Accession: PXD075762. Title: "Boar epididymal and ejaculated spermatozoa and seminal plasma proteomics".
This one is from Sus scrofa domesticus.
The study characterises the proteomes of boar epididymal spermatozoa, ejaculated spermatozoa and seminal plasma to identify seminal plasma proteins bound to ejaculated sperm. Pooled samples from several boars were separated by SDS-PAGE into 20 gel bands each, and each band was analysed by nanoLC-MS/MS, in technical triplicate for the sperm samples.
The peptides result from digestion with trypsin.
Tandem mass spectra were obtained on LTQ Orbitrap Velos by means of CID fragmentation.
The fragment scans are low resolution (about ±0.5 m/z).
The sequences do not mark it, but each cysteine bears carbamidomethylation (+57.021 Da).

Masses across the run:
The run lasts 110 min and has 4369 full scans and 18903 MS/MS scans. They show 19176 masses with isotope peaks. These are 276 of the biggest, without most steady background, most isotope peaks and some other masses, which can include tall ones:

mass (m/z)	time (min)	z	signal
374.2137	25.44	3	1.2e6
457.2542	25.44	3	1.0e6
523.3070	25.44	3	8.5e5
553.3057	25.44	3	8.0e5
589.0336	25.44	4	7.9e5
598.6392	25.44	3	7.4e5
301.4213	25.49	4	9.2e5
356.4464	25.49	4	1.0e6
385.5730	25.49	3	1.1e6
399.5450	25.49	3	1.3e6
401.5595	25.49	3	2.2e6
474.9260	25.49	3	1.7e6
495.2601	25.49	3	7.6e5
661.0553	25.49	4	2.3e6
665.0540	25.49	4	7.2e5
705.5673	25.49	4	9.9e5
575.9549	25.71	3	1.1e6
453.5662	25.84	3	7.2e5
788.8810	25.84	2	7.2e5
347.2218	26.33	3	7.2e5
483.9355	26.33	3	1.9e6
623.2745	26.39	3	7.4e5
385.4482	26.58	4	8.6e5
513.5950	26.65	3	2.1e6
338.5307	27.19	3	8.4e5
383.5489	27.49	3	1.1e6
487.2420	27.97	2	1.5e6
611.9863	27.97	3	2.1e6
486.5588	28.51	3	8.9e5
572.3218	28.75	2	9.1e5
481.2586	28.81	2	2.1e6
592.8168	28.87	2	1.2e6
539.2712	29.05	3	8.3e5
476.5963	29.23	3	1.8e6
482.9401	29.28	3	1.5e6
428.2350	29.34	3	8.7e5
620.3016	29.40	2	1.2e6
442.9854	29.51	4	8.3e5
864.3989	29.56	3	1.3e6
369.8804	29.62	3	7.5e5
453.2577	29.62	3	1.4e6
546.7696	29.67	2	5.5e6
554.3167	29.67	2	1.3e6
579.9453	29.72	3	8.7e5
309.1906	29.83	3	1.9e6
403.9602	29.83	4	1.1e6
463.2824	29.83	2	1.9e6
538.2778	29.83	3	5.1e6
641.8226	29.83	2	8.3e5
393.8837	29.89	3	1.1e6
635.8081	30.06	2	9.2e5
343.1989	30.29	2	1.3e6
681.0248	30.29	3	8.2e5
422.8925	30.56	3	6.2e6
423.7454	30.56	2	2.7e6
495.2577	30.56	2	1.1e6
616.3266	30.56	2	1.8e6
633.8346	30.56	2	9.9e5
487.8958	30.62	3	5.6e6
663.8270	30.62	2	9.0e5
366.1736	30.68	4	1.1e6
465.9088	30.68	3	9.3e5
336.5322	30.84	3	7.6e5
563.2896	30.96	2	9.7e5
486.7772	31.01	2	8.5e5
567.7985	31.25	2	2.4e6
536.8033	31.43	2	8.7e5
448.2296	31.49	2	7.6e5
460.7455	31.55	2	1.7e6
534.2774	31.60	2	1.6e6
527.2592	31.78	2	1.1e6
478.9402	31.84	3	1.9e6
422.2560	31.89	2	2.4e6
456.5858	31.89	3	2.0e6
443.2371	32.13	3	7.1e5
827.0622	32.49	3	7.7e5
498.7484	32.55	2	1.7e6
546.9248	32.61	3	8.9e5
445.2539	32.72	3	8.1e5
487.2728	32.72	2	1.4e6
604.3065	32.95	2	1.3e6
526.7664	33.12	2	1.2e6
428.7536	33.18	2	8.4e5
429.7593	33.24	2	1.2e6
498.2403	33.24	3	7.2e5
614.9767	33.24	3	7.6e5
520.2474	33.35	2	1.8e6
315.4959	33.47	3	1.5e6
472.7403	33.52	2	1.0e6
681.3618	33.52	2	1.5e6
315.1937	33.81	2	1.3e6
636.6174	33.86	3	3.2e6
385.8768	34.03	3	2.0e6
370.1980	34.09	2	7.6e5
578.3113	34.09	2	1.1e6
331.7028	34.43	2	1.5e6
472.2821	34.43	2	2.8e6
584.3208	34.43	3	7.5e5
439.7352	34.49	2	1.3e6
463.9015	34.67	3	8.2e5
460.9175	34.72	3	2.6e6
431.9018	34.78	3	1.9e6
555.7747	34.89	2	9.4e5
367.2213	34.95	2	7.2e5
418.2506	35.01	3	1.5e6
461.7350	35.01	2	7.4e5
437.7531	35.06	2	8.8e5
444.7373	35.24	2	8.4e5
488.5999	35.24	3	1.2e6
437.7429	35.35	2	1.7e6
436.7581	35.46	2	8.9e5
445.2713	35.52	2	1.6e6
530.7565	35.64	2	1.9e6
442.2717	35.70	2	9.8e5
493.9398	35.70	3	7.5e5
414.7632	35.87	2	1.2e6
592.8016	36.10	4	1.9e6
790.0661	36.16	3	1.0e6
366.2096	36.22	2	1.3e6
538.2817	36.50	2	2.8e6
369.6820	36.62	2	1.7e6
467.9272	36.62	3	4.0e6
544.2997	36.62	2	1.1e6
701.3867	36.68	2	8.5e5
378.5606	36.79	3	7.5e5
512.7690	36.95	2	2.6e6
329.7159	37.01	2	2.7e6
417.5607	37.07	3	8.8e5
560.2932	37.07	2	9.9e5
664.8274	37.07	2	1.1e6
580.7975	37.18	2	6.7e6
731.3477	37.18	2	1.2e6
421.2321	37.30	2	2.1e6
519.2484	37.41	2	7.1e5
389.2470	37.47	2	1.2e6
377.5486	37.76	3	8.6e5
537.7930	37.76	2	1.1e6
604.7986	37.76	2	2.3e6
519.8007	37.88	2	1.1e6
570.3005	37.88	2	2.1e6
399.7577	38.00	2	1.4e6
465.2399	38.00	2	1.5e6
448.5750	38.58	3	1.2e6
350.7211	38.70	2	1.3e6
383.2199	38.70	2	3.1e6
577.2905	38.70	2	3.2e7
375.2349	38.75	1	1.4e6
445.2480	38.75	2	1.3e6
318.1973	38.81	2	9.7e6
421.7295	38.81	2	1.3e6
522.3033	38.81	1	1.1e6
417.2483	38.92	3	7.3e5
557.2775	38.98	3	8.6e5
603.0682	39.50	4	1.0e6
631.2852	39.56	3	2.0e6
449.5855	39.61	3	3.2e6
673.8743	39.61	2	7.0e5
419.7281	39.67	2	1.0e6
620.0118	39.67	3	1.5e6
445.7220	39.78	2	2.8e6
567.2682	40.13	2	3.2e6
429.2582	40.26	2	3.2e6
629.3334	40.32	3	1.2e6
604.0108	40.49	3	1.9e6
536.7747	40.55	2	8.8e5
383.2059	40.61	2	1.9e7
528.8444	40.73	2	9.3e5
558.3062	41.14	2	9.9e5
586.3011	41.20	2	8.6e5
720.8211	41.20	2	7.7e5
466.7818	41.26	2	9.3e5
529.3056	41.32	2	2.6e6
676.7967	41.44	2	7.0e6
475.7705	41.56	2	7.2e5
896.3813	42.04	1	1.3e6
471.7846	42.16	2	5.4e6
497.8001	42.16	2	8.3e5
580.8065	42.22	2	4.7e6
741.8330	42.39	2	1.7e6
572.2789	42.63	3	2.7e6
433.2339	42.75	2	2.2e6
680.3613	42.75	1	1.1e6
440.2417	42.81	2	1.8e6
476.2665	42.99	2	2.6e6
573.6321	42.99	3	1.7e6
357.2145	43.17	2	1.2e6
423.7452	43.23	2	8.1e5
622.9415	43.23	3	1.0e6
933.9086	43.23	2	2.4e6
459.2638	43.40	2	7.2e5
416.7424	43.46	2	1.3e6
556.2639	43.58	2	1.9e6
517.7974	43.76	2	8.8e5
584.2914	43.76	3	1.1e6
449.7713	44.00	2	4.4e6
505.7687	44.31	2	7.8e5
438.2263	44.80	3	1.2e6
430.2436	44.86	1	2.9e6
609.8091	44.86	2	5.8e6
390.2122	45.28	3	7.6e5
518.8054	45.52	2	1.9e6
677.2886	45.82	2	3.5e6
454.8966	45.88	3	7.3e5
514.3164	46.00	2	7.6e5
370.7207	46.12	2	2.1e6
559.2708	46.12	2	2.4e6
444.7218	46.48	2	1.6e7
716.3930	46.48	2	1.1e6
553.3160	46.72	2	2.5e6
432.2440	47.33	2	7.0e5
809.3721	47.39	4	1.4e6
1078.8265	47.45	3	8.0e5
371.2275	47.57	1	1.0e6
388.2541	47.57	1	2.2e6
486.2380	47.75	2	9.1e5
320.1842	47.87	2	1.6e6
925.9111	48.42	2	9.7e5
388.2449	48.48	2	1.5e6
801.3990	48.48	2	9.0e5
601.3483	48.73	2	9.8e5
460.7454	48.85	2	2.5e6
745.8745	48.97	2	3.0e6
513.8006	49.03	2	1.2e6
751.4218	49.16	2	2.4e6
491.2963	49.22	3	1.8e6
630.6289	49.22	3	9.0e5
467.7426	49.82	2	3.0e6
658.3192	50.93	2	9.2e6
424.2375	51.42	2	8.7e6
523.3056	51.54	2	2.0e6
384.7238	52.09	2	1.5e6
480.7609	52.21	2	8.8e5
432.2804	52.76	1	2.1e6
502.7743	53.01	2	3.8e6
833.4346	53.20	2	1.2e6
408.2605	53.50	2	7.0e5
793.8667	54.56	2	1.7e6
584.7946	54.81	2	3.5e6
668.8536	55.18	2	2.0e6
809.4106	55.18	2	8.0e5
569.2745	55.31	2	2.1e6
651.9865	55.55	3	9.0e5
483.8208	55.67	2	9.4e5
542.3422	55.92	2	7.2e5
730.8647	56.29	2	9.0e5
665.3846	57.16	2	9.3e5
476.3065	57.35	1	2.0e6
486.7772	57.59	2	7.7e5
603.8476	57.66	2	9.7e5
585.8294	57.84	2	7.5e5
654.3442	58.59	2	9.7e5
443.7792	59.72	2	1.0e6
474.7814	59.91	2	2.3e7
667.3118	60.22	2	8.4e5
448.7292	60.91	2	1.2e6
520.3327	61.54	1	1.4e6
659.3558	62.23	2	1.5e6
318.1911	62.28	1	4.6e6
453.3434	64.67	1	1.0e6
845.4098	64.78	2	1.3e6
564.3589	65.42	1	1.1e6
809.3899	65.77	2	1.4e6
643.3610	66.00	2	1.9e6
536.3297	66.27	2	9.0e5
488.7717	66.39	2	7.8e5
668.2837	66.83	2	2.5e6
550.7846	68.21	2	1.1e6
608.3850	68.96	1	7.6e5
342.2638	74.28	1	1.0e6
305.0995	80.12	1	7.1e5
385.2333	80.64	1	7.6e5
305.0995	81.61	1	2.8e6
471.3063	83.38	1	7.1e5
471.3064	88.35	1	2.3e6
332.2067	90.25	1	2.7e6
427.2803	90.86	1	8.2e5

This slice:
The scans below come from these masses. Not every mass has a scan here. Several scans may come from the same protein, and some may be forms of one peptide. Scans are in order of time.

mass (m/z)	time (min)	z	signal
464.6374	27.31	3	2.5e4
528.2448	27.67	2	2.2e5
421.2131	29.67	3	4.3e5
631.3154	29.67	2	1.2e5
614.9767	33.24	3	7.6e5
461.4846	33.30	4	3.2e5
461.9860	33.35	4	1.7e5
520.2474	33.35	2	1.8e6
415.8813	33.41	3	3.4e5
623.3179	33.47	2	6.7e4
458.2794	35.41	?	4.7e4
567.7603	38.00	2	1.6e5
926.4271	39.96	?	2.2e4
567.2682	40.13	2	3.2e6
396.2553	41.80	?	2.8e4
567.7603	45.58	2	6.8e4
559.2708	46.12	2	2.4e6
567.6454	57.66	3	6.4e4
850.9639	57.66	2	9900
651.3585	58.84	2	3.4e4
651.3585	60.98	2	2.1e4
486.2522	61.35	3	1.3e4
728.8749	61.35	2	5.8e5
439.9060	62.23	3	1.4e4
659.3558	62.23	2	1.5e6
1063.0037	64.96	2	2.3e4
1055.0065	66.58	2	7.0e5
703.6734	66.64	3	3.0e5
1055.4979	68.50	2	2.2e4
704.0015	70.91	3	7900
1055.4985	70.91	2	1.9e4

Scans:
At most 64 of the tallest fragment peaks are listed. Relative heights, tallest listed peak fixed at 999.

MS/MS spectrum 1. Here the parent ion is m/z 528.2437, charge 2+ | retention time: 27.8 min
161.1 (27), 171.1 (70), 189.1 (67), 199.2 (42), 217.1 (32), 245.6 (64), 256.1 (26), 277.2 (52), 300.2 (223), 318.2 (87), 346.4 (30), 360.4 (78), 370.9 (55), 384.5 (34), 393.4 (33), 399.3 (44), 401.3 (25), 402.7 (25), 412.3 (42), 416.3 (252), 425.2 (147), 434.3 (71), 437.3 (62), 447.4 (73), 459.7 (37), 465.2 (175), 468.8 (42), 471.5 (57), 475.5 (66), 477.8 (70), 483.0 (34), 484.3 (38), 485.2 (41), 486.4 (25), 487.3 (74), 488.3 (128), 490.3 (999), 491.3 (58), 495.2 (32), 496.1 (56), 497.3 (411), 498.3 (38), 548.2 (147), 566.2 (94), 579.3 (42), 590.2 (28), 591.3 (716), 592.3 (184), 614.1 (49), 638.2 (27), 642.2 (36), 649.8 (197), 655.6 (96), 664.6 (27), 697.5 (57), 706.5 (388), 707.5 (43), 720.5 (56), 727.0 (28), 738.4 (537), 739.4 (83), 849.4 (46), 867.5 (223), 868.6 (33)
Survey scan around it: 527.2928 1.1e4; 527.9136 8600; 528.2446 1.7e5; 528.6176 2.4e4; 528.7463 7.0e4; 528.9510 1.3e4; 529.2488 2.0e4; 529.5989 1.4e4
Leading candidate: TSEFTPM(+15.99)AR
ID confidence: very high, 99%
Fragment ions:
161.1: a2
171.1: b2-H2O
189.1: b2
300.2: b3-H2O
318.2: b3
437.3: a4
465.2: b4
490.3: y4
491.3: y4 M+1
548.2: b5-H2O
566.2: b5
591.3: y5
592.3: y5 M+1
738.4: y6
739.4: y6 M+1
849.4: y7-H2O
867.5: y7
868.6: y7 M+1

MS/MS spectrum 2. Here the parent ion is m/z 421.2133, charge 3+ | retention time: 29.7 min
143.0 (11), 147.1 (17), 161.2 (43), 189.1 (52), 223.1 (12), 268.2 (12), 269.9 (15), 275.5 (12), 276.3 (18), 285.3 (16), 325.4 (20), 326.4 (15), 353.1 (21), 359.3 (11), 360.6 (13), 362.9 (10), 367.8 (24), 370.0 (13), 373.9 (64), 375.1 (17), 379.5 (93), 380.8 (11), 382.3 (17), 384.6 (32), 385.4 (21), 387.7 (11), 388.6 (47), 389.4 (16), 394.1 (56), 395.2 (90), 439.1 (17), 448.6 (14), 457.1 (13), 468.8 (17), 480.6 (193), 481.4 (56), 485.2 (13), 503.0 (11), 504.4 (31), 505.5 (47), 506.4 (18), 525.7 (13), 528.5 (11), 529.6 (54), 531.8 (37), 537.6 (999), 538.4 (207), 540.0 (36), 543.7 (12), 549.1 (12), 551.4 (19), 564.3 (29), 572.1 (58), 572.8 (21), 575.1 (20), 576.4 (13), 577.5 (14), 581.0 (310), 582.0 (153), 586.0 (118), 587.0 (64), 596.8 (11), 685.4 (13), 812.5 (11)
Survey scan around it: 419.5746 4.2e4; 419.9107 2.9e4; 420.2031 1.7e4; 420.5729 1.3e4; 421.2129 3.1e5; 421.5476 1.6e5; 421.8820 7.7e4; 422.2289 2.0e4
Leading candidate: TSNFNM(+15.99)YLKK
ID confidence: very high, 99%
Fragment ions:
161.2: a2
189.1: b2
480.6: y7^2+
537.6: y8^2+
564.3: b5
581.0: y9^2+

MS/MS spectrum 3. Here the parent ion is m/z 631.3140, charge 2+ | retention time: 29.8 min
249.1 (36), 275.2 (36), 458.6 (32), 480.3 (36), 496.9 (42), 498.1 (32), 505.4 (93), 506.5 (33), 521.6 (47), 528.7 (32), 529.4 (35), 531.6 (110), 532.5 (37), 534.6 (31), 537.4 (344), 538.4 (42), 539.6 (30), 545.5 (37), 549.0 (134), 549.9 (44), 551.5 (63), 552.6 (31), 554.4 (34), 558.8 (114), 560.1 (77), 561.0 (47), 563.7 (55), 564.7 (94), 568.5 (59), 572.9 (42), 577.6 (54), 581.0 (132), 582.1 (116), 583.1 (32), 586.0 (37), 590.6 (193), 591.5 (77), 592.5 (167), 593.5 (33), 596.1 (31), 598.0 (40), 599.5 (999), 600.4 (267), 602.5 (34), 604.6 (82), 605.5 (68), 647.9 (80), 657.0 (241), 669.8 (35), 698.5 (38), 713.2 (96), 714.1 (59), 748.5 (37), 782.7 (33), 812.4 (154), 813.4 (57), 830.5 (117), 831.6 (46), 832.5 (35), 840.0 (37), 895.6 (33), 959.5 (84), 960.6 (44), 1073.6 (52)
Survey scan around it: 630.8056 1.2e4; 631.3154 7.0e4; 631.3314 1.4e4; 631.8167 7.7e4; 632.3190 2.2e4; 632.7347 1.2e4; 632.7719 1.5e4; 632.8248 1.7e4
Leading candidate: TSNFNM(+15.99)YLKK
ID confidence: very high, 99%
Fragment ions:
537.4: y8^2+
551.5: y4
552.6: y4 M+1
581.0: y9^2+
698.5: y5
812.4: y6
813.4: y6 M+1
959.5: y7
960.6: y7 M+1
1073.6: y8

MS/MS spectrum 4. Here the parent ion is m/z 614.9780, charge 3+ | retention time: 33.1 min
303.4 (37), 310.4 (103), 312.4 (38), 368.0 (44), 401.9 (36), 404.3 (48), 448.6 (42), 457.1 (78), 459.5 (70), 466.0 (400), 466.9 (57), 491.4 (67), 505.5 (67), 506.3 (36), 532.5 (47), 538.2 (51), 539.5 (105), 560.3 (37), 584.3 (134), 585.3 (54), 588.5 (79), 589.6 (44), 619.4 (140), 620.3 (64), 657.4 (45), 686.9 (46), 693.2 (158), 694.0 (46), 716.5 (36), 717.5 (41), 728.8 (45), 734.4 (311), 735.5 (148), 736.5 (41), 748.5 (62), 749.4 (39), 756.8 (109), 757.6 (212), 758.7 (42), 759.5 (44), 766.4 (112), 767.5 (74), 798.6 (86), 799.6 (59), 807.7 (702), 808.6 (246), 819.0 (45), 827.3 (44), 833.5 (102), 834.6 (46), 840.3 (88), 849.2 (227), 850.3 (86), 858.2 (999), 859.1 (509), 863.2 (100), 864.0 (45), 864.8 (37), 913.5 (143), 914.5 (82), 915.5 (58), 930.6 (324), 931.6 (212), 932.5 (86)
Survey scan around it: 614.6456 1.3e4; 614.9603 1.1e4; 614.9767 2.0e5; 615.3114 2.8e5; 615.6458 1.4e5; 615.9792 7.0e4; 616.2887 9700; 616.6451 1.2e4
Leading candidate: KTTGAFCFPVDSQTRK
ID confidence: very high, 99%
Fragment ions:
310.4: y5^2+
404.3: y3
459.5: b5
466.0: y8^2+
539.5: y9^2+
619.4: y5
620.3: y5 M+1
693.2: y11^2+
734.4: y6
735.5: y6 M+1
756.8: y13^2+
766.4: b7
798.6: y14-H2O^2+
807.7: y14^2+
833.5: y7
834.6: y7 M+1
849.2: b15^2+ or y15-H2O^2+
858.2: y15^2+
913.5: b8
914.5: b8 M+1
930.6: y8
931.6: y8 M+1

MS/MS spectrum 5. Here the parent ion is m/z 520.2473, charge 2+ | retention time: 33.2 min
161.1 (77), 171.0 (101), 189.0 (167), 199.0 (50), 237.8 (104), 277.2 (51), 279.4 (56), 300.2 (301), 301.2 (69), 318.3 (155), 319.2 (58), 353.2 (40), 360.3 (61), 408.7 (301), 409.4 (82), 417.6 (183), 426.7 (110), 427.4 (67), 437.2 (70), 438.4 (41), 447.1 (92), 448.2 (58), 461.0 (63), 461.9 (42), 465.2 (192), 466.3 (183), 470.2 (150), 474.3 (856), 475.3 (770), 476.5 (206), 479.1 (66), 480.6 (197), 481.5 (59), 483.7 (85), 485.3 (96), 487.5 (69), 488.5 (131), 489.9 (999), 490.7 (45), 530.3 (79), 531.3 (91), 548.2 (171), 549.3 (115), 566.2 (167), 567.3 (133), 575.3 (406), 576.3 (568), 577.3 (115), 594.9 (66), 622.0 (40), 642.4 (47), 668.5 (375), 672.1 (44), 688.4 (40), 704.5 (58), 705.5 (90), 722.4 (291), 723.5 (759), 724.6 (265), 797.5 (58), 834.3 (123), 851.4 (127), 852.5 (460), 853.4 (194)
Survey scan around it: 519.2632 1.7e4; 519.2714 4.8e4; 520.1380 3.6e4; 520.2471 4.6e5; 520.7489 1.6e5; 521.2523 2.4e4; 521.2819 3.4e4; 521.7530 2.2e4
Relative to scan 1, this peptide measures about 15.99 Da lighter. Shared peaks include scan 1's b2, b3, b4 and b5. Shifted by that mass: scan 1's y4 to 474.3, y5 to 575.3, y6 to 722.4, y7 to 851.4.
Leading candidate: TSEFTPMAR
ID confidence: very high, 99%
Fragment ions:
161.1: a2
171.0: b2-H2O
189.0: b2
237.8: y4^2+
300.2: b3-H2O
318.3: b3
447.1: b4-H2O
465.2: b4
474.3: y4
548.2: b5-H2O
566.2: b5
575.3: y5
722.4: y6
851.4: y7

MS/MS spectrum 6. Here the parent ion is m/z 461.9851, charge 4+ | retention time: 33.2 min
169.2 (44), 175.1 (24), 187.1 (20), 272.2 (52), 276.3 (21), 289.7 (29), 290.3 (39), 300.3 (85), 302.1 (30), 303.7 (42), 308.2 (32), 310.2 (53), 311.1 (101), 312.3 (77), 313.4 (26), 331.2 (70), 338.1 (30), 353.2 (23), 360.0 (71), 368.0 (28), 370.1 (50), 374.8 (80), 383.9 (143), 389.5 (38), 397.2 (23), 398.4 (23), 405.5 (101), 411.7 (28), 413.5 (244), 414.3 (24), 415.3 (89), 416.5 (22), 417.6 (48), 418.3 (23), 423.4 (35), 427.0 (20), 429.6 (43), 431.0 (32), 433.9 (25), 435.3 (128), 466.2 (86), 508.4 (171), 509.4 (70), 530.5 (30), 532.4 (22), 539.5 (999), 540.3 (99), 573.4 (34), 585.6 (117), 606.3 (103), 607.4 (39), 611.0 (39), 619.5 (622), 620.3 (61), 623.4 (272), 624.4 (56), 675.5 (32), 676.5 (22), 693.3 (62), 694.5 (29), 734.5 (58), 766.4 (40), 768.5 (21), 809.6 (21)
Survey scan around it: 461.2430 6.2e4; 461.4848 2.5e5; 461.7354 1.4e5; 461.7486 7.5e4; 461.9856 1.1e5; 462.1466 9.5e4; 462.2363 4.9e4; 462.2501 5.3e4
Leading candidate: KTTGAFCFPVDSQTRK isolated at M+2
ID confidence: high, 95%
Fragment ions:
311.1: y8^3+
331.2: b3
383.9: b7^2+
413.5: y10^3+
466.2: y8^2+
532.4: y4
539.5: y9^2+
606.3: b6
607.4: b6 M+1
619.5: y5 or y10^2+
734.5: y6
766.4: b7

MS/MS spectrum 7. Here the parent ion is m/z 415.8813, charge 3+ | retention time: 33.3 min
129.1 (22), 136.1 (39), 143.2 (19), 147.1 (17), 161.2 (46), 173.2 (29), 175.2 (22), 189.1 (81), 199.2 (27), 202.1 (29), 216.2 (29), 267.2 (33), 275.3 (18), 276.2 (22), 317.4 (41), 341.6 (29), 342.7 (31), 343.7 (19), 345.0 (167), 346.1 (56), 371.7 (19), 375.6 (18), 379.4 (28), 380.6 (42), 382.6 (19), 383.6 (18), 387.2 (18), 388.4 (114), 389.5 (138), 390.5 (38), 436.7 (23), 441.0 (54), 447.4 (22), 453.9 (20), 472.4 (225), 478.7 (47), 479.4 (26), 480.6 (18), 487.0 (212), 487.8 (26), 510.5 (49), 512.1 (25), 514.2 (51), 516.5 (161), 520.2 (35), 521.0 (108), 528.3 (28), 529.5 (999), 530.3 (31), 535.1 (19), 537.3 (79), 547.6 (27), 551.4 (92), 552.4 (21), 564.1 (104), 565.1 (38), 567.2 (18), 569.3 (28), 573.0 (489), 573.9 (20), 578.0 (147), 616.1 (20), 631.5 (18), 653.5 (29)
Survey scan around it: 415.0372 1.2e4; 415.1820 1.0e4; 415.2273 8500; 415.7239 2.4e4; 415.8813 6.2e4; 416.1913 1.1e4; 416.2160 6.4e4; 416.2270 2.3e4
Against scan 3, the neutral mass is about 15.99 Da lighter. Shared peaks include scan 3's y4. Moved by the same mass, divided by the ion's charge: that scan's y8^2+ to 529.5, y9^2+ to 573.0.
Leading candidate: TSNFNMYLKK
ID confidence: very high, 99%
Fragment ions:
136.1: immonium Y
161.2: a2
189.1: b2
388.4: y3
472.4: y7^2+
529.5: y8^2+
551.4: y4
552.4: y4 M+1
564.1: b5 or y9-H2O^2+
573.0: y9^2+

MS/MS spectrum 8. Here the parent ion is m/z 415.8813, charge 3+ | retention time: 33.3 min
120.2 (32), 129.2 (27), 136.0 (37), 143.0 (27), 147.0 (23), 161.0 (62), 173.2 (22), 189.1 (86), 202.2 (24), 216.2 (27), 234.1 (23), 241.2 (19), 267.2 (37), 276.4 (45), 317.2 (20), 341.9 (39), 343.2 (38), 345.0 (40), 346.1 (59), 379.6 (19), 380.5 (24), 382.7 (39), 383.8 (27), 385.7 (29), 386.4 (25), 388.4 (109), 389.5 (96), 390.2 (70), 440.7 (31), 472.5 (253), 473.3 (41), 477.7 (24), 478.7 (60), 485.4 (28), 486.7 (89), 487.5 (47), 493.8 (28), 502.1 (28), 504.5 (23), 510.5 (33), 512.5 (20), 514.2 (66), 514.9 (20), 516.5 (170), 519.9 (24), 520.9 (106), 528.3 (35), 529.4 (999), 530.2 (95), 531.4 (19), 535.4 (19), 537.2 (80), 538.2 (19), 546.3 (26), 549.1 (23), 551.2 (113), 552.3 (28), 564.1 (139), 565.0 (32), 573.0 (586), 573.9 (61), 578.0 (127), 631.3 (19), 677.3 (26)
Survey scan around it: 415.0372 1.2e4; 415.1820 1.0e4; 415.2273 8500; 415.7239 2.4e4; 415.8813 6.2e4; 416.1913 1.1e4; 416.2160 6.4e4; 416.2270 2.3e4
Same precursor as scan 7 and at about the same time. Shared peaks include scan 7's b2, y3, y4, y7^2+, y8^2+ and y9^2+.
Leading candidate: TSNFNMYLKK
ID confidence: very high, 99%
Fragment ions:
120.2: immonium F
136.0: immonium Y
147.0: y1
161.0: a2
189.1: b2
388.4: y3
472.5: y7^2+
529.4: y8^2+
551.2: y4
552.3: y4 M+1
564.1: b5
565.0: b5 M+1
573.0: y9^2+

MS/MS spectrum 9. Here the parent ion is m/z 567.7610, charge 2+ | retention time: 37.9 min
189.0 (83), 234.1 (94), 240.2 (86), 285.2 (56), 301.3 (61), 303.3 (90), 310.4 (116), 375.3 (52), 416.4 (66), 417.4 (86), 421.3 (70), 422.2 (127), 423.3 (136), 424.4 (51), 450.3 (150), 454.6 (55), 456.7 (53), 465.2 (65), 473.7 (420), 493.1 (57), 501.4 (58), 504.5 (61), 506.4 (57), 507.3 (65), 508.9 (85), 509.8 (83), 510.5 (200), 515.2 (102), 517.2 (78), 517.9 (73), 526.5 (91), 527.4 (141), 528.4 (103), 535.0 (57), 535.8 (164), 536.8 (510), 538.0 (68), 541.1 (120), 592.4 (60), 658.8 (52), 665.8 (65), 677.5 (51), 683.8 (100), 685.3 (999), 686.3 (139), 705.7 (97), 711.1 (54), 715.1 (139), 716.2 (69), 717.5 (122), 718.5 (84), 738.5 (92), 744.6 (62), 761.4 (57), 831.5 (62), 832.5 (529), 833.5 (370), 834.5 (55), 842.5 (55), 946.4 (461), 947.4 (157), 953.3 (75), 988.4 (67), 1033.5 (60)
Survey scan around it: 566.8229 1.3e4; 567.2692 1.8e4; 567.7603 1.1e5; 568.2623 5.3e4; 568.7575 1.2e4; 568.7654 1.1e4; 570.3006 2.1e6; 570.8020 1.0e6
Compared with scan 3, this peptide measures about 127.11 Da lighter. Shifted by that mass, divided by the ion's charge: scan 3's y6 to 685.3 (y5 here), y7 to 832.5 (y6 here), y8 to 946.4 (y7 here), y8^2+ to 473.7 (y7^2+ here).
Leading candidate: TSNFN(+0.98)M(+15.99)YLK
ID confidence: high, 90%
Fragment ions:
189.0: b2
285.2: b3-H2O
303.3: b3
422.2: a4
423.3: y3
424.4: y3 M+1
450.3: b4
473.7: y7^2+
685.3: y5
686.3: y5 M+1
832.5: y6
946.4: y7
947.4: y7 M+1
988.4: b8
1033.5: y8

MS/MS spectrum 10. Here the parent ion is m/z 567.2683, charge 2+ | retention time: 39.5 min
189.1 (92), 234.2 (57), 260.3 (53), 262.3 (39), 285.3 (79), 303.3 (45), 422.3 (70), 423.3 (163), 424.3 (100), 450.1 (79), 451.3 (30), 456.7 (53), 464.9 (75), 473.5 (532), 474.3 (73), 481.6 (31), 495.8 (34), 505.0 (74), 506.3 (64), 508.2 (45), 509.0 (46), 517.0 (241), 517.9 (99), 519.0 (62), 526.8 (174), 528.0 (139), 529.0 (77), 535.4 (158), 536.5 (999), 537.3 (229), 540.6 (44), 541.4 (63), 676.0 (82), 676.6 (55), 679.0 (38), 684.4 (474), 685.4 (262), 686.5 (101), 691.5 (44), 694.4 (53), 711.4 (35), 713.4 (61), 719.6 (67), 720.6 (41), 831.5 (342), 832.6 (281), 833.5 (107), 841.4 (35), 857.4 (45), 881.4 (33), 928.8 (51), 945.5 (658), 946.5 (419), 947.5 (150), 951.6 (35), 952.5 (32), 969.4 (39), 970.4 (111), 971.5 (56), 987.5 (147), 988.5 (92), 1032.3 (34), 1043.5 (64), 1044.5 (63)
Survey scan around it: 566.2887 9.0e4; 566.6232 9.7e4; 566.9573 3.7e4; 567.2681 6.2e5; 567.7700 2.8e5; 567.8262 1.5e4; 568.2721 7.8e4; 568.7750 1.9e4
Relative to scan 9, the neutral mass is about 0.99 Da lighter. Shared peaks include scan 9's b2, b3, b4, y3 and y7^2+.
Leading candidate: TSNFNM(+15.99)YLK
ID confidence: high, 95%
Fragment ions:
189.1: b2
260.3: y2
285.3: b3-H2O
303.3: b3
423.3: y3
450.1: b4
451.3: b4 M+1
473.5: y7^2+
517.0: y8^2+
684.4: y5
685.4: y5 M+1
694.4: b6-NH3
711.4: b6
831.5: y6
857.4: b7-NH3
945.5: y7
946.5: y7 M+1
969.4: b8-H2O
970.4: b8-NH3
971.5: b8-NH3 M+1
987.5: b8
988.5: b8 M+1

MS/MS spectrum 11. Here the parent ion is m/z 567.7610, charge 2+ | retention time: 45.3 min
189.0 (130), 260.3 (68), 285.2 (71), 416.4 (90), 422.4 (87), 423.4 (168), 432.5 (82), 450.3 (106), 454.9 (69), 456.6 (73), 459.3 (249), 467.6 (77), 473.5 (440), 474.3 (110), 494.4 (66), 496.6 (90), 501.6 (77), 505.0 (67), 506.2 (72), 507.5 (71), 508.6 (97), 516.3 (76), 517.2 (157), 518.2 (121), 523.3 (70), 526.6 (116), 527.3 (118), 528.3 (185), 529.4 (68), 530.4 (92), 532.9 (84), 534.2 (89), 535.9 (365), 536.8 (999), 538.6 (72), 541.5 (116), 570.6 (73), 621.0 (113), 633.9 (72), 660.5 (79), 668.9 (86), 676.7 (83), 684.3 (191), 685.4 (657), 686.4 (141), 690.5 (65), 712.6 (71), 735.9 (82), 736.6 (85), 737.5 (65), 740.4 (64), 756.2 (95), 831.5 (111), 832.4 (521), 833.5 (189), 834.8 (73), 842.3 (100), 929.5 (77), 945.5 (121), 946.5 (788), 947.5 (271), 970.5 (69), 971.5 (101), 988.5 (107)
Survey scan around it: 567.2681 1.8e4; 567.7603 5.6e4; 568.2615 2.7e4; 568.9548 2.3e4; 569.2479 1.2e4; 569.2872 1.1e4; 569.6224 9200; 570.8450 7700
Same precursor as scan 9, but 7 min later. Recurring here: scan 9's b2, b4, b8, y3, y5, y6, y7 and y7^2+.
Leading candidate: TSNFN(+0.98)M(+15.99)YLK
ID confidence: high, 90%
Runners-up: TSN(+0.98)FNM(+15.99)YLK, very low, 10%
Fragment ions under the best match:
189.0: b2
260.3: y2
285.2: b3-H2O
423.4: y3
450.3: b4
473.5: y7^2+
684.3: a6
685.4: y5
686.4: y5 M+1
832.4: y6
833.5: y6 M+1
929.5: y7-NH3
946.5: y7
947.5: y7 M+1
970.5: b8-H2O
971.5: b8-NH3
988.5: b8

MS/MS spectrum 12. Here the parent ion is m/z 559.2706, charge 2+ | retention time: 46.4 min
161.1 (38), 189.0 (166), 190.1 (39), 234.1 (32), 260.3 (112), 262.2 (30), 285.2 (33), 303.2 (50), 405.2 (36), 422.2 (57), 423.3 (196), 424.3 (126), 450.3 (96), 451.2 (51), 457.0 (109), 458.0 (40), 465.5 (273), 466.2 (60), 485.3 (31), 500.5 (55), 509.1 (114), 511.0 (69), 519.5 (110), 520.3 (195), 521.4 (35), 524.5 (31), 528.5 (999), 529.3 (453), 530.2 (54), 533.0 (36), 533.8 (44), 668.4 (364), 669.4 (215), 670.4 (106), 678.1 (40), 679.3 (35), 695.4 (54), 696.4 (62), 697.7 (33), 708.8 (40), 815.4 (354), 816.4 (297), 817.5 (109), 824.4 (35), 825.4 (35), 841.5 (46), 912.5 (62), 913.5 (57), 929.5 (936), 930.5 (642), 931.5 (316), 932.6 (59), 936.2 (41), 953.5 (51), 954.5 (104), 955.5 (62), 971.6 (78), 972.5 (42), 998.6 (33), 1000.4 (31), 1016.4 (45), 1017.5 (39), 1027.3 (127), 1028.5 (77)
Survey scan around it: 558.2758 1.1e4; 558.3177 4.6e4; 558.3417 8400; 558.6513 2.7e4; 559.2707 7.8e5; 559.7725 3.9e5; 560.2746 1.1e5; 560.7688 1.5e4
Compared with scan 10, the neutral mass is about 16.00 Da lighter. The peaks in common include that scan's b2, b3, b4, y2 and y3. Shifted by that mass: that scan's b6 to 695.4, b8 to 971.6, y5 to 668.4, y6 to 815.4, y7 to 929.5.
Leading candidate: TSNFNMYLK
ID confidence: very high, 99%
Fragment ions:
161.1: a2
189.0: b2
260.3: y2
285.2: b3-H2O
303.2: b3
405.2: y3-H2O
422.2: a4
423.3: y3
450.3: b4
465.5: y7^2+
509.1: y8^2+
668.4: y5
695.4: b6
815.4: y6
912.5: y7-NH3
929.5: y7
930.5: y7 M+1
953.5: b8-H2O
971.6: b8
972.5: b8 M+1
1016.4: y8

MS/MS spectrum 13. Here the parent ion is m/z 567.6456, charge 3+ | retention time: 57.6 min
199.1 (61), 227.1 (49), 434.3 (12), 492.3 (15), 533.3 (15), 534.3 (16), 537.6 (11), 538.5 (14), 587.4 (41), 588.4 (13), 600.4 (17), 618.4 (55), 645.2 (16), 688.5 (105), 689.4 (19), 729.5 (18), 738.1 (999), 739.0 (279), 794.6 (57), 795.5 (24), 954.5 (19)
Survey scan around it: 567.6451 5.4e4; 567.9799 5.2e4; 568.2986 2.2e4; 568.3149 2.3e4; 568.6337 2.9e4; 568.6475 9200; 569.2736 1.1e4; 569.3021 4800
Leading candidate: IIVSDVHGFGEISSLK
ID confidence: high, 90%
Fragment ions:
199.1: a2
227.1: b2
587.4: y11^2+
688.5: y13^2+
738.1: y14^2+
794.6: y15^2+

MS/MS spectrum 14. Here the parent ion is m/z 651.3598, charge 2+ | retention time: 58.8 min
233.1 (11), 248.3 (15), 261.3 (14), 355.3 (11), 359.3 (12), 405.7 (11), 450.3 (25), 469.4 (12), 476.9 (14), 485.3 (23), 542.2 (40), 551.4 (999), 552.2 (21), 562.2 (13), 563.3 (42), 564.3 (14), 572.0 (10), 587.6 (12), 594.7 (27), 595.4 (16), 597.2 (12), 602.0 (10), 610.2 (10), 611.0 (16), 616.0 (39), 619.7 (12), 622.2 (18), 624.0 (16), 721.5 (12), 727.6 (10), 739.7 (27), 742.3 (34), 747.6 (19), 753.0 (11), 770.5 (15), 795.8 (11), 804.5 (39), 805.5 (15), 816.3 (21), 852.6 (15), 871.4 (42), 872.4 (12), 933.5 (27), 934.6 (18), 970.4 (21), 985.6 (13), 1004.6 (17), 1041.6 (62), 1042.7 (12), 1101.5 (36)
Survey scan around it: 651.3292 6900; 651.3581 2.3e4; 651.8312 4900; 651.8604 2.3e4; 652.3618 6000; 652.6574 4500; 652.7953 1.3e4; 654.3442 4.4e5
Leading candidate: ISPAEGIALW(+15.99)TK
ID confidence: high, 90%
Fragment ions:
450.3: y3
551.4: y10^2+
563.3: y4
564.3: y4 M+1
594.7: y11^2+
804.5: y7
805.5: y7 M+1
933.5: y8
934.6: y8 M+1
1101.5: y10

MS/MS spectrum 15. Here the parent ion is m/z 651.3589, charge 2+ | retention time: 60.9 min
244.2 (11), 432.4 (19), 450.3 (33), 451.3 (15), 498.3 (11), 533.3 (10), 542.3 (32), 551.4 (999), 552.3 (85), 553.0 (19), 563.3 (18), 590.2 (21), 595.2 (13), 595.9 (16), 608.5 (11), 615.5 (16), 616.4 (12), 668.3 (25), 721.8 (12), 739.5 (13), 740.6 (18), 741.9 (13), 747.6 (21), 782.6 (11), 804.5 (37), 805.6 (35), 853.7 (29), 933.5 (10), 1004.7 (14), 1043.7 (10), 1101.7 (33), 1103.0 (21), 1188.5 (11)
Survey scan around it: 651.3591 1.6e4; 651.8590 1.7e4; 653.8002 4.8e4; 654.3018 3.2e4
The same precursor as scan 14, but 2 min later. Recurring here: scan 14's y3, y4, y7, y10 and y10^2+.
Leading candidate: ISPAEGIALW(+15.99)TK
ID confidence: moderate, 75%
Fragment ions:
450.3: y3
542.3: y10-H2O^2+
551.4: y10^2+
563.3: y4
668.3: b7
739.5: b8
747.6: y6
804.5: y7
1101.7: y10

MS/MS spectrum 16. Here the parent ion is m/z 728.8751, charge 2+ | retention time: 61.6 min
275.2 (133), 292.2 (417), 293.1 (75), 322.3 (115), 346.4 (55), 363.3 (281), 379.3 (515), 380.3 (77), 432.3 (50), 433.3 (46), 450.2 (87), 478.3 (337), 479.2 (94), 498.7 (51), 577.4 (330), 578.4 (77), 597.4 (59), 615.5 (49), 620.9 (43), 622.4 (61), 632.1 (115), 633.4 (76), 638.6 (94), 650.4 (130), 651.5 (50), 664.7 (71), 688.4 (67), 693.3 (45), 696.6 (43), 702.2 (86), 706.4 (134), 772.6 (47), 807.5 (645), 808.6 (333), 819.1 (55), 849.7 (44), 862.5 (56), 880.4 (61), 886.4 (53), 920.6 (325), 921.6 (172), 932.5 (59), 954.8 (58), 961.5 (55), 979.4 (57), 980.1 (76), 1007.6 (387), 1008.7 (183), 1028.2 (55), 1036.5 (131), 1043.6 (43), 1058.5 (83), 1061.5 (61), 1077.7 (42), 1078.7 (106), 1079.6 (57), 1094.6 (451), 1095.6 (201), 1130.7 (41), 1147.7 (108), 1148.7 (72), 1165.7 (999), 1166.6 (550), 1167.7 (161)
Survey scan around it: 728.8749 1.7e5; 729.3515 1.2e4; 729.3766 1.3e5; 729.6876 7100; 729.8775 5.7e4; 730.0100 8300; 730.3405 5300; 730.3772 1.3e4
Leading candidate: YQASSLTEVVGFR
ID confidence: very high, 99%
Fragment ions:
275.2: b2-NH3
292.2: b2
322.3: y2
363.3: b3
379.3: y3
380.3: y3 M+1
432.3: b4-H2O
450.2: b4
478.3: y4
479.2: y4 M+1
577.4: y5
578.4: y5 M+1
622.4: a6
633.4: b6-NH3
638.6: y12-H2O^2+
650.4: b6
651.5: b6 M+1
688.4: y6-H2O
706.4: y6
807.5: y7
808.6: y7 M+1
862.5: b8-H2O
880.4: b8
920.6: y8
921.6: y8 M+1
961.5: b9-H2O
979.4: b9
1007.6: y9
1008.7: y9 M+1
1061.5: b10-NH3
1077.7: y10-NH3
1078.7: b10
1079.6: b10 M+1
1094.6: y10
1095.6: y10 M+1
1147.7: y11-H2O
1165.7: y11
1166.6: y11 M+1

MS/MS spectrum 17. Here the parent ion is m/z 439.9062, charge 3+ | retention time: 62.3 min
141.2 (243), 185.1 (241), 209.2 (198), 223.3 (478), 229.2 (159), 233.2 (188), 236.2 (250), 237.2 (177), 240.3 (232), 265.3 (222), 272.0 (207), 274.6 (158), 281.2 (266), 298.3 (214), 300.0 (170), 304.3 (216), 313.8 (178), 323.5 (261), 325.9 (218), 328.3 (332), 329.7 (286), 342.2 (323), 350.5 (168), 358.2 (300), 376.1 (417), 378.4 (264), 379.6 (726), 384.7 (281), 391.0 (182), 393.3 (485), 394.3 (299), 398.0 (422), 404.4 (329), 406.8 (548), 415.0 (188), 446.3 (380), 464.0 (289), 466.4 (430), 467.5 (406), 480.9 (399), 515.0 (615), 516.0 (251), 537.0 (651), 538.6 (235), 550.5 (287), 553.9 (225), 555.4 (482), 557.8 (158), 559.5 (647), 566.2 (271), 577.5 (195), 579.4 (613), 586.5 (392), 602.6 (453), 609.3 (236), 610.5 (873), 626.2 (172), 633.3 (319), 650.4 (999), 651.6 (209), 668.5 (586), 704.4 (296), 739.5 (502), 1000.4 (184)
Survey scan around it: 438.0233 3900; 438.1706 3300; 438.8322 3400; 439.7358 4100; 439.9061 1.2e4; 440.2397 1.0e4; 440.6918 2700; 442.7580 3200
Compared with scan 14, this peptide measures about 15.99 Da heavier. Moved by the same mass, divided by the ion's charge: that scan's y3 to 466.4, y4 to 579.4, y10^2+ to 559.5.
Leading candidate: ISPAEGIALW(+31.99)TK
ID confidence: high, 90%
Fragment ions:
298.3: b3
325.9: y5^2+ or b7-H2O^2+
466.4: y3
550.5: y10-H2O^2+
555.4: b6
559.5: y10^2+
577.5: b11-H2O^2+
579.4: y4
586.5: b11^2+
650.4: y5
651.6: y5 M+1
668.5: b7
739.5: b8

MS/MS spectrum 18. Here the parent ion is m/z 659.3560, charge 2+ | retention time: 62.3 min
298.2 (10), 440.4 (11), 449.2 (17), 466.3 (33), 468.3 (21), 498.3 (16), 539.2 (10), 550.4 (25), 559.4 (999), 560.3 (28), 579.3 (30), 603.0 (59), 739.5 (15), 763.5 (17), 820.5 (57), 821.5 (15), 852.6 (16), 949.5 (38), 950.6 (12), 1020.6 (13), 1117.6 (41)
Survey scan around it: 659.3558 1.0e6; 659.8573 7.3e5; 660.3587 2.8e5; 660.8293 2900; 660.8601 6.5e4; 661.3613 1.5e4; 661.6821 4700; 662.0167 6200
The same neutral mass as scan 17, at another charge and at about the same time. Shared peaks include scan 17's b3, b8, y3, y4 and y10^2+.
Leading candidate: ISPAEGIALW(+31.99)TK
ID confidence: high, 90%
Fragment ions:
298.2: b3
466.3: y3
498.3: b5
550.4: y10-H2O^2+
559.4: y10^2+
579.3: y4
603.0: y11^2+
739.5: b8
820.5: y7
821.5: y7 M+1
852.6: b9
949.5: y8
950.6: y8 M+1
1117.6: y10

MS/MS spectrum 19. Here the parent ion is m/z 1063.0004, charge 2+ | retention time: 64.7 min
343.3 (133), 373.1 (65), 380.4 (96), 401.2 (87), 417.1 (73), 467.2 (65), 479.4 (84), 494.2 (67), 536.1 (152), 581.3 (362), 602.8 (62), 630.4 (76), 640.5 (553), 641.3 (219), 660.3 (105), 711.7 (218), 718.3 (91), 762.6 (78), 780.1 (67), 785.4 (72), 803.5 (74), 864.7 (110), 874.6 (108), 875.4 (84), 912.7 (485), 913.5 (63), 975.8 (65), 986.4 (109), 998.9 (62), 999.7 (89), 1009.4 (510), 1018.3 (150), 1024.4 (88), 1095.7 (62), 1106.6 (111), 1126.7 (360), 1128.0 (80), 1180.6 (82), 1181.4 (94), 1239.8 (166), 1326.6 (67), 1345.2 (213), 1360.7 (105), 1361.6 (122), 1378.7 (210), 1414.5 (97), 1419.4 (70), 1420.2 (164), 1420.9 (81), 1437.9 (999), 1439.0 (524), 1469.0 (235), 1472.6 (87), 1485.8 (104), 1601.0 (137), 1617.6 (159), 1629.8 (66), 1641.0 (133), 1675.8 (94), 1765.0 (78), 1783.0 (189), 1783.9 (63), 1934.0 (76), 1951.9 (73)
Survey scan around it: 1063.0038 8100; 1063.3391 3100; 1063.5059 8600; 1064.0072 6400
Leading candidate: unidentified

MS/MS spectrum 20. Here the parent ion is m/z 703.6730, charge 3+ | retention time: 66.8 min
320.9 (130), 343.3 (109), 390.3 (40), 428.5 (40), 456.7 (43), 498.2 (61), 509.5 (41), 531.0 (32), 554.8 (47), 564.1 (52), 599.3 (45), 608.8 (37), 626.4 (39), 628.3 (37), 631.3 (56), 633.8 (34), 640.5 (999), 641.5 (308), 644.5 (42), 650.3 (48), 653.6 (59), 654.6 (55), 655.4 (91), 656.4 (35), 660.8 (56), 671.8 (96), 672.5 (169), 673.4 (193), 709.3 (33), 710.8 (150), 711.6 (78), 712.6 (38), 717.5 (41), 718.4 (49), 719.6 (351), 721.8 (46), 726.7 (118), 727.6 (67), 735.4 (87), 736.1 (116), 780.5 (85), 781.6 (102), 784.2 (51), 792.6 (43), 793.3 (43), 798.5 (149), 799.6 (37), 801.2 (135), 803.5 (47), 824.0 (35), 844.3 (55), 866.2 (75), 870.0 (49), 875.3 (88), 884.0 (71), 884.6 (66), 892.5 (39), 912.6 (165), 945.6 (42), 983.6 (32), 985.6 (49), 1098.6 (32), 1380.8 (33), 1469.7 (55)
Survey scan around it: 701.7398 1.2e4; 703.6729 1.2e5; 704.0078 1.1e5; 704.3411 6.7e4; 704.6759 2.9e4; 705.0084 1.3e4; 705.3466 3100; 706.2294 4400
Leading candidate: SNCFYPTLDVNSAPSLPAR
ID confidence: very high, 99%
Fragment ions:
320.9: y6^2+
343.3: y3
456.7: y9^2+
564.1: y11^2+
599.3: b10^2+
640.5: y6
641.5: y6 M+1
655.4: b5-NH3
672.5: b5
710.8: y14-H2O^2+ or y14-NH3^2+
719.6: y14^2+
726.7: b13-H2O^2+
735.4: b13^2+
780.5: y8-H2O
781.6: y8-NH3
798.5: y8
799.6: y8 M+1
801.2: y15^2+
884.0: b16^2+
912.6: y9
983.6: b8
1098.6: b9
1469.7: b13

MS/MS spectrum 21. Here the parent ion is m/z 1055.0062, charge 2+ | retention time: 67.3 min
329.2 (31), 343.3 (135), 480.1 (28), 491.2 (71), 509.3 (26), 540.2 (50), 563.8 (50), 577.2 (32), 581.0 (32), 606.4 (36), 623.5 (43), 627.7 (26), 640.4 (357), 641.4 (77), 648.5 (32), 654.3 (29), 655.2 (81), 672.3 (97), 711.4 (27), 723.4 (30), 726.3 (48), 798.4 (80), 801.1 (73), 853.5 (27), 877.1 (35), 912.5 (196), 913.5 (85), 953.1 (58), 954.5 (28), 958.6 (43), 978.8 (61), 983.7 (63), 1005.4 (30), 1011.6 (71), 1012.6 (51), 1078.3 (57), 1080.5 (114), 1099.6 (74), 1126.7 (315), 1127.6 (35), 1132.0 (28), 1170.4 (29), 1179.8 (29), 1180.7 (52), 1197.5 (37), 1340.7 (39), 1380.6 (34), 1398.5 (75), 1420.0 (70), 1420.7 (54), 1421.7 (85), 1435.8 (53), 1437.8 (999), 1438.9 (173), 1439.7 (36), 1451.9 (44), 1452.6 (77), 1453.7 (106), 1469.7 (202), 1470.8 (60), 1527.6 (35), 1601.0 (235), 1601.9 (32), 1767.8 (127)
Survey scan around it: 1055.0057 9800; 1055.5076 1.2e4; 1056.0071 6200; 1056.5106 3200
Same neutral mass as scan 20, at another charge and at about the same time. Shared peaks include that scan's b5, b13, y3, y6, y8, y9, y11^2+ and y15^2+.
Leading candidate: SNCFYPTLDVNSAPSLPAR
ID confidence: very high, 99%
Fragment ions:
343.3: y3
491.2: b4-H2O
509.3: b4
563.8: y11^2+
640.4: y6
641.4: y6 M+1
654.3: b5-H2O
655.2: b5-NH3
672.3: b5
711.4: y7
798.4: y8
801.1: y15^2+
912.5: y9
913.5: y9 M+1
954.5: y17^2+
1080.5: b9-H2O
1126.7: y11
1127.6: y11 M+1
1197.5: b10
1340.7: y13
1380.6: b12-H2O
1398.5: b12
1420.7: y14-NH3
1437.8: y14
1438.9: y14 M+1
1452.6: b13-NH3
1469.7: b13
1470.8: b13 M+1
1601.0: y15
1601.9: y15 M+1

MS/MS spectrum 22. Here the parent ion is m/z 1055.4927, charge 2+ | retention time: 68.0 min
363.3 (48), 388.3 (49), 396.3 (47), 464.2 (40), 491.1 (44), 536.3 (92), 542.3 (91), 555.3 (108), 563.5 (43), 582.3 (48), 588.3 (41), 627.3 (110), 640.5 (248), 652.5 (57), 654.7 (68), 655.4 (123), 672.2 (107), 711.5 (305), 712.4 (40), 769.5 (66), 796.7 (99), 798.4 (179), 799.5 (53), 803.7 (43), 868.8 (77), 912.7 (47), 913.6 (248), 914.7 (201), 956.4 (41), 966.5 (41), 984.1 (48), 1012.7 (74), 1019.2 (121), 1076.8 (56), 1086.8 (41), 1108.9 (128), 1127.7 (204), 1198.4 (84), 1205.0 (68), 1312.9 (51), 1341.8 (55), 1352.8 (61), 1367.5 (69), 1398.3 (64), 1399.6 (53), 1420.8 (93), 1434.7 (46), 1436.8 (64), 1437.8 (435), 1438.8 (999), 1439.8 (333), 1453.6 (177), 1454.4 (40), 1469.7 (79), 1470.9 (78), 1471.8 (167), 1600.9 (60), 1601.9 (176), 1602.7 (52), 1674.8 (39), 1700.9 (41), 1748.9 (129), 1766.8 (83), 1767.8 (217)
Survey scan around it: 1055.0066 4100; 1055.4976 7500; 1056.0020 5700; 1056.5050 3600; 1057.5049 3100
Against scan 21, the neutral mass is about 0.97 Da heavier. The peaks in common include that scan's b5, y6, y7 and y8.
Leading candidate: SNCFYPTLDVN(+0.98)SAPSLPAR
ID confidence: high, 95%
Fragment ions:
491.1: b4-H2O
555.3: y11-H2O^2+
640.5: y6
655.4: b5-NH3
672.2: b5
711.5: y7
712.4: y7 M+1
769.5: b6
798.4: y8
799.5: y8 M+1
913.6: y9
966.5: b8-NH3
1012.7: y10
1127.7: y11
1341.8: y13
1399.6: b12
1420.8: y14-H2O
1438.8: y14
1439.8: y14 M+1
1453.6: b13-NH3
1454.4: b13-NH3 M+1
1601.9: y15
1602.7: y15 M+1
1748.9: y16
1767.8: b16

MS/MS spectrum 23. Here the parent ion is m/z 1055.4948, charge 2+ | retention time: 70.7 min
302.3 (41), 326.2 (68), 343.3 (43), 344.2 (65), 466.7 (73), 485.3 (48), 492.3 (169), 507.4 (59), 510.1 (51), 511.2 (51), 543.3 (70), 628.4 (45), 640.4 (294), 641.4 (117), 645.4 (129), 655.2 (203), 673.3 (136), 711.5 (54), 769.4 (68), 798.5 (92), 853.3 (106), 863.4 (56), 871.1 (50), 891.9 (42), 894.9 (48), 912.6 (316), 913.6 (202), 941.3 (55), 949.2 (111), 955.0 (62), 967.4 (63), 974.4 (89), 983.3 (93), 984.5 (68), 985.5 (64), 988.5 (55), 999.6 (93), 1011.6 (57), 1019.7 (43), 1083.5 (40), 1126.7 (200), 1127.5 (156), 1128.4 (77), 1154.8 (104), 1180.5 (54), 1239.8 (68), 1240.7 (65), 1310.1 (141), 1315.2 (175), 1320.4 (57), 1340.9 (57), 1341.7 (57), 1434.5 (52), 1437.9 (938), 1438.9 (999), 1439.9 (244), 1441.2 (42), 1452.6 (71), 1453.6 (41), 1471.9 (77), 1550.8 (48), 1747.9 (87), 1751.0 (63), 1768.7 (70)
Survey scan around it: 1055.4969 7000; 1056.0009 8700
Same precursor as scan 22, but 3 min later. A modification may sit on another residue here, which would move the fragments between the two sites. Recurring here: that scan's y6, y7 and y8.
Leading candidate: SN(+0.98)CFYPTLDVNSAPSLPAR
ID confidence: high, 90%
Fragment ions:
326.2: y3-NH3
343.3: y3
492.3: b4-H2O
510.1: b4
543.3: y5
640.4: y6
641.4: y6 M+1
645.4: a5
655.2: b5-H2O
673.3: b5
711.5: y7
798.5: y8
853.3: b7-H2O
912.6: y9
913.6: y9 M+1
967.4: b8-NH3
1011.6: y10
1126.7: y11
1180.5: b10-H2O
1239.8: y12
1240.7: y12 M+1
1340.9: y13
1437.9: y14
1438.9: y14 M+1
1550.8: b14-NH3
1747.9: y16
1751.0: b16-NH3

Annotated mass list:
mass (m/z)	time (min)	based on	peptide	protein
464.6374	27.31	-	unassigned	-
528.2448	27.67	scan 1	TSEFTPM(+15.99)AR	Polycystin family receptor for egg jelly (A0A8D0Z542)
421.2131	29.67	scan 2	TSNFNM(+15.99)YLKK	Polycystin family receptor for egg jelly (A0A8D0Z542)
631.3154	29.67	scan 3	TSNFNM(+15.99)YLKK	Polycystin family receptor for egg jelly (A0A8D0Z542)
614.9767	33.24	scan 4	KTTGAFCFPVDSQTRK	Polycystin family receptor for egg jelly (A0A8D0Z542)
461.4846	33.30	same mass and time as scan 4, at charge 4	KTTGAFCFPVDSQTRK	Polycystin family receptor for egg jelly (A0A8D0Z542)
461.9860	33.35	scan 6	KTTGAFCFPVDSQTRK isolated at M+2	Polycystin family receptor for egg jelly (A0A8D0Z542)
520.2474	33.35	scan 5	TSEFTPMAR	Polycystin family receptor for egg jelly (A0A8D0Z542)
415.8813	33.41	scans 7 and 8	TSNFNMYLKK	Polycystin family receptor for egg jelly (A0A8D0Z542)
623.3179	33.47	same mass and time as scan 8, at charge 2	TSNFNMYLKK	Polycystin family receptor for egg jelly (A0A8D0Z542)
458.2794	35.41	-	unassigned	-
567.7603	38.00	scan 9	TSNFN(+0.98)M(+15.99)YLK	Polycystin family receptor for egg jelly (A0A8D0Z542)
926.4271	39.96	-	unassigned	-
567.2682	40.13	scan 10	TSNFNM(+15.99)YLK	Polycystin family receptor for egg jelly (A0A8D0Z542)
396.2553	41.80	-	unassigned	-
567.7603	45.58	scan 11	TSNFN(+0.98)M(+15.99)YLK (site uncertain)	Polycystin family receptor for egg jelly (A0A8D0Z542)
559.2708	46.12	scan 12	TSNFNMYLK	Polycystin family receptor for egg jelly (A0A8D0Z542)
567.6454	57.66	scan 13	IIVSDVHGFGEISSLK	Polycystin family receptor for egg jelly (A0A8D0Z542)
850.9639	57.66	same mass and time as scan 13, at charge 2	IIVSDVHGFGEISSLK	Polycystin family receptor for egg jelly (A0A8D0Z542)
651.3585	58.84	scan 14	ISPAEGIALW(+15.99)TK	Polycystin family receptor for egg jelly (A0A8D0Z542)
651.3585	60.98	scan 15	ISPAEGIALW(+15.99)TK (uncertain)	Polycystin family receptor for egg jelly (A0A8D0Z542), if the peptide is right
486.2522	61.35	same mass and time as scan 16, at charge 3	YQASSLTEVVGFR	Polycystin family receptor for egg jelly (A0A8D0Z542)
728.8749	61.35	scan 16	YQASSLTEVVGFR	Polycystin family receptor for egg jelly (A0A8D0Z542)
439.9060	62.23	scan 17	ISPAEGIALW(+31.99)TK	Polycystin family receptor for egg jelly (A0A8D0Z542)
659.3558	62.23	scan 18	ISPAEGIALW(+31.99)TK	Polycystin family receptor for egg jelly (A0A8D0Z542)
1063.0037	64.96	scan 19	unassigned	-
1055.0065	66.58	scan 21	SNCFYPTLDVNSAPSLPAR	Polycystin family receptor for egg jelly (A0A8D0Z542)
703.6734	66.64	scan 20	SNCFYPTLDVNSAPSLPAR	Polycystin family receptor for egg jelly (A0A8D0Z542)
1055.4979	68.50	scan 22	SNCFYPTLDVN(+0.98)SAPSLPAR	Polycystin family receptor for egg jelly (A0A8D0Z542)
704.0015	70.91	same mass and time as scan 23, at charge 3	SN(+0.98)CFYPTLDVNSAPSLPAR	Polycystin family receptor for egg jelly (A0A8D0Z542)
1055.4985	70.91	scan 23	SN(+0.98)CFYPTLDVNSAPSLPAR	Polycystin family receptor for egg jelly (A0A8D0Z542)

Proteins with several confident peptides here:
- Scans 1, 2, 3, 4, 5, 6, 7, 8, 9, 10, 11, 12, 13, 14, 16, 17, 18, 20, 21, 22 and 23: 8 peptides of Polycystin family receptor for egg jelly (A0A8D0Z542). These scans cover residues 564-575, 593-608, 762-770, 852-861, 879-897, 917-929 and 980-995 of its 2256 residues. Scan 15 may belong here too.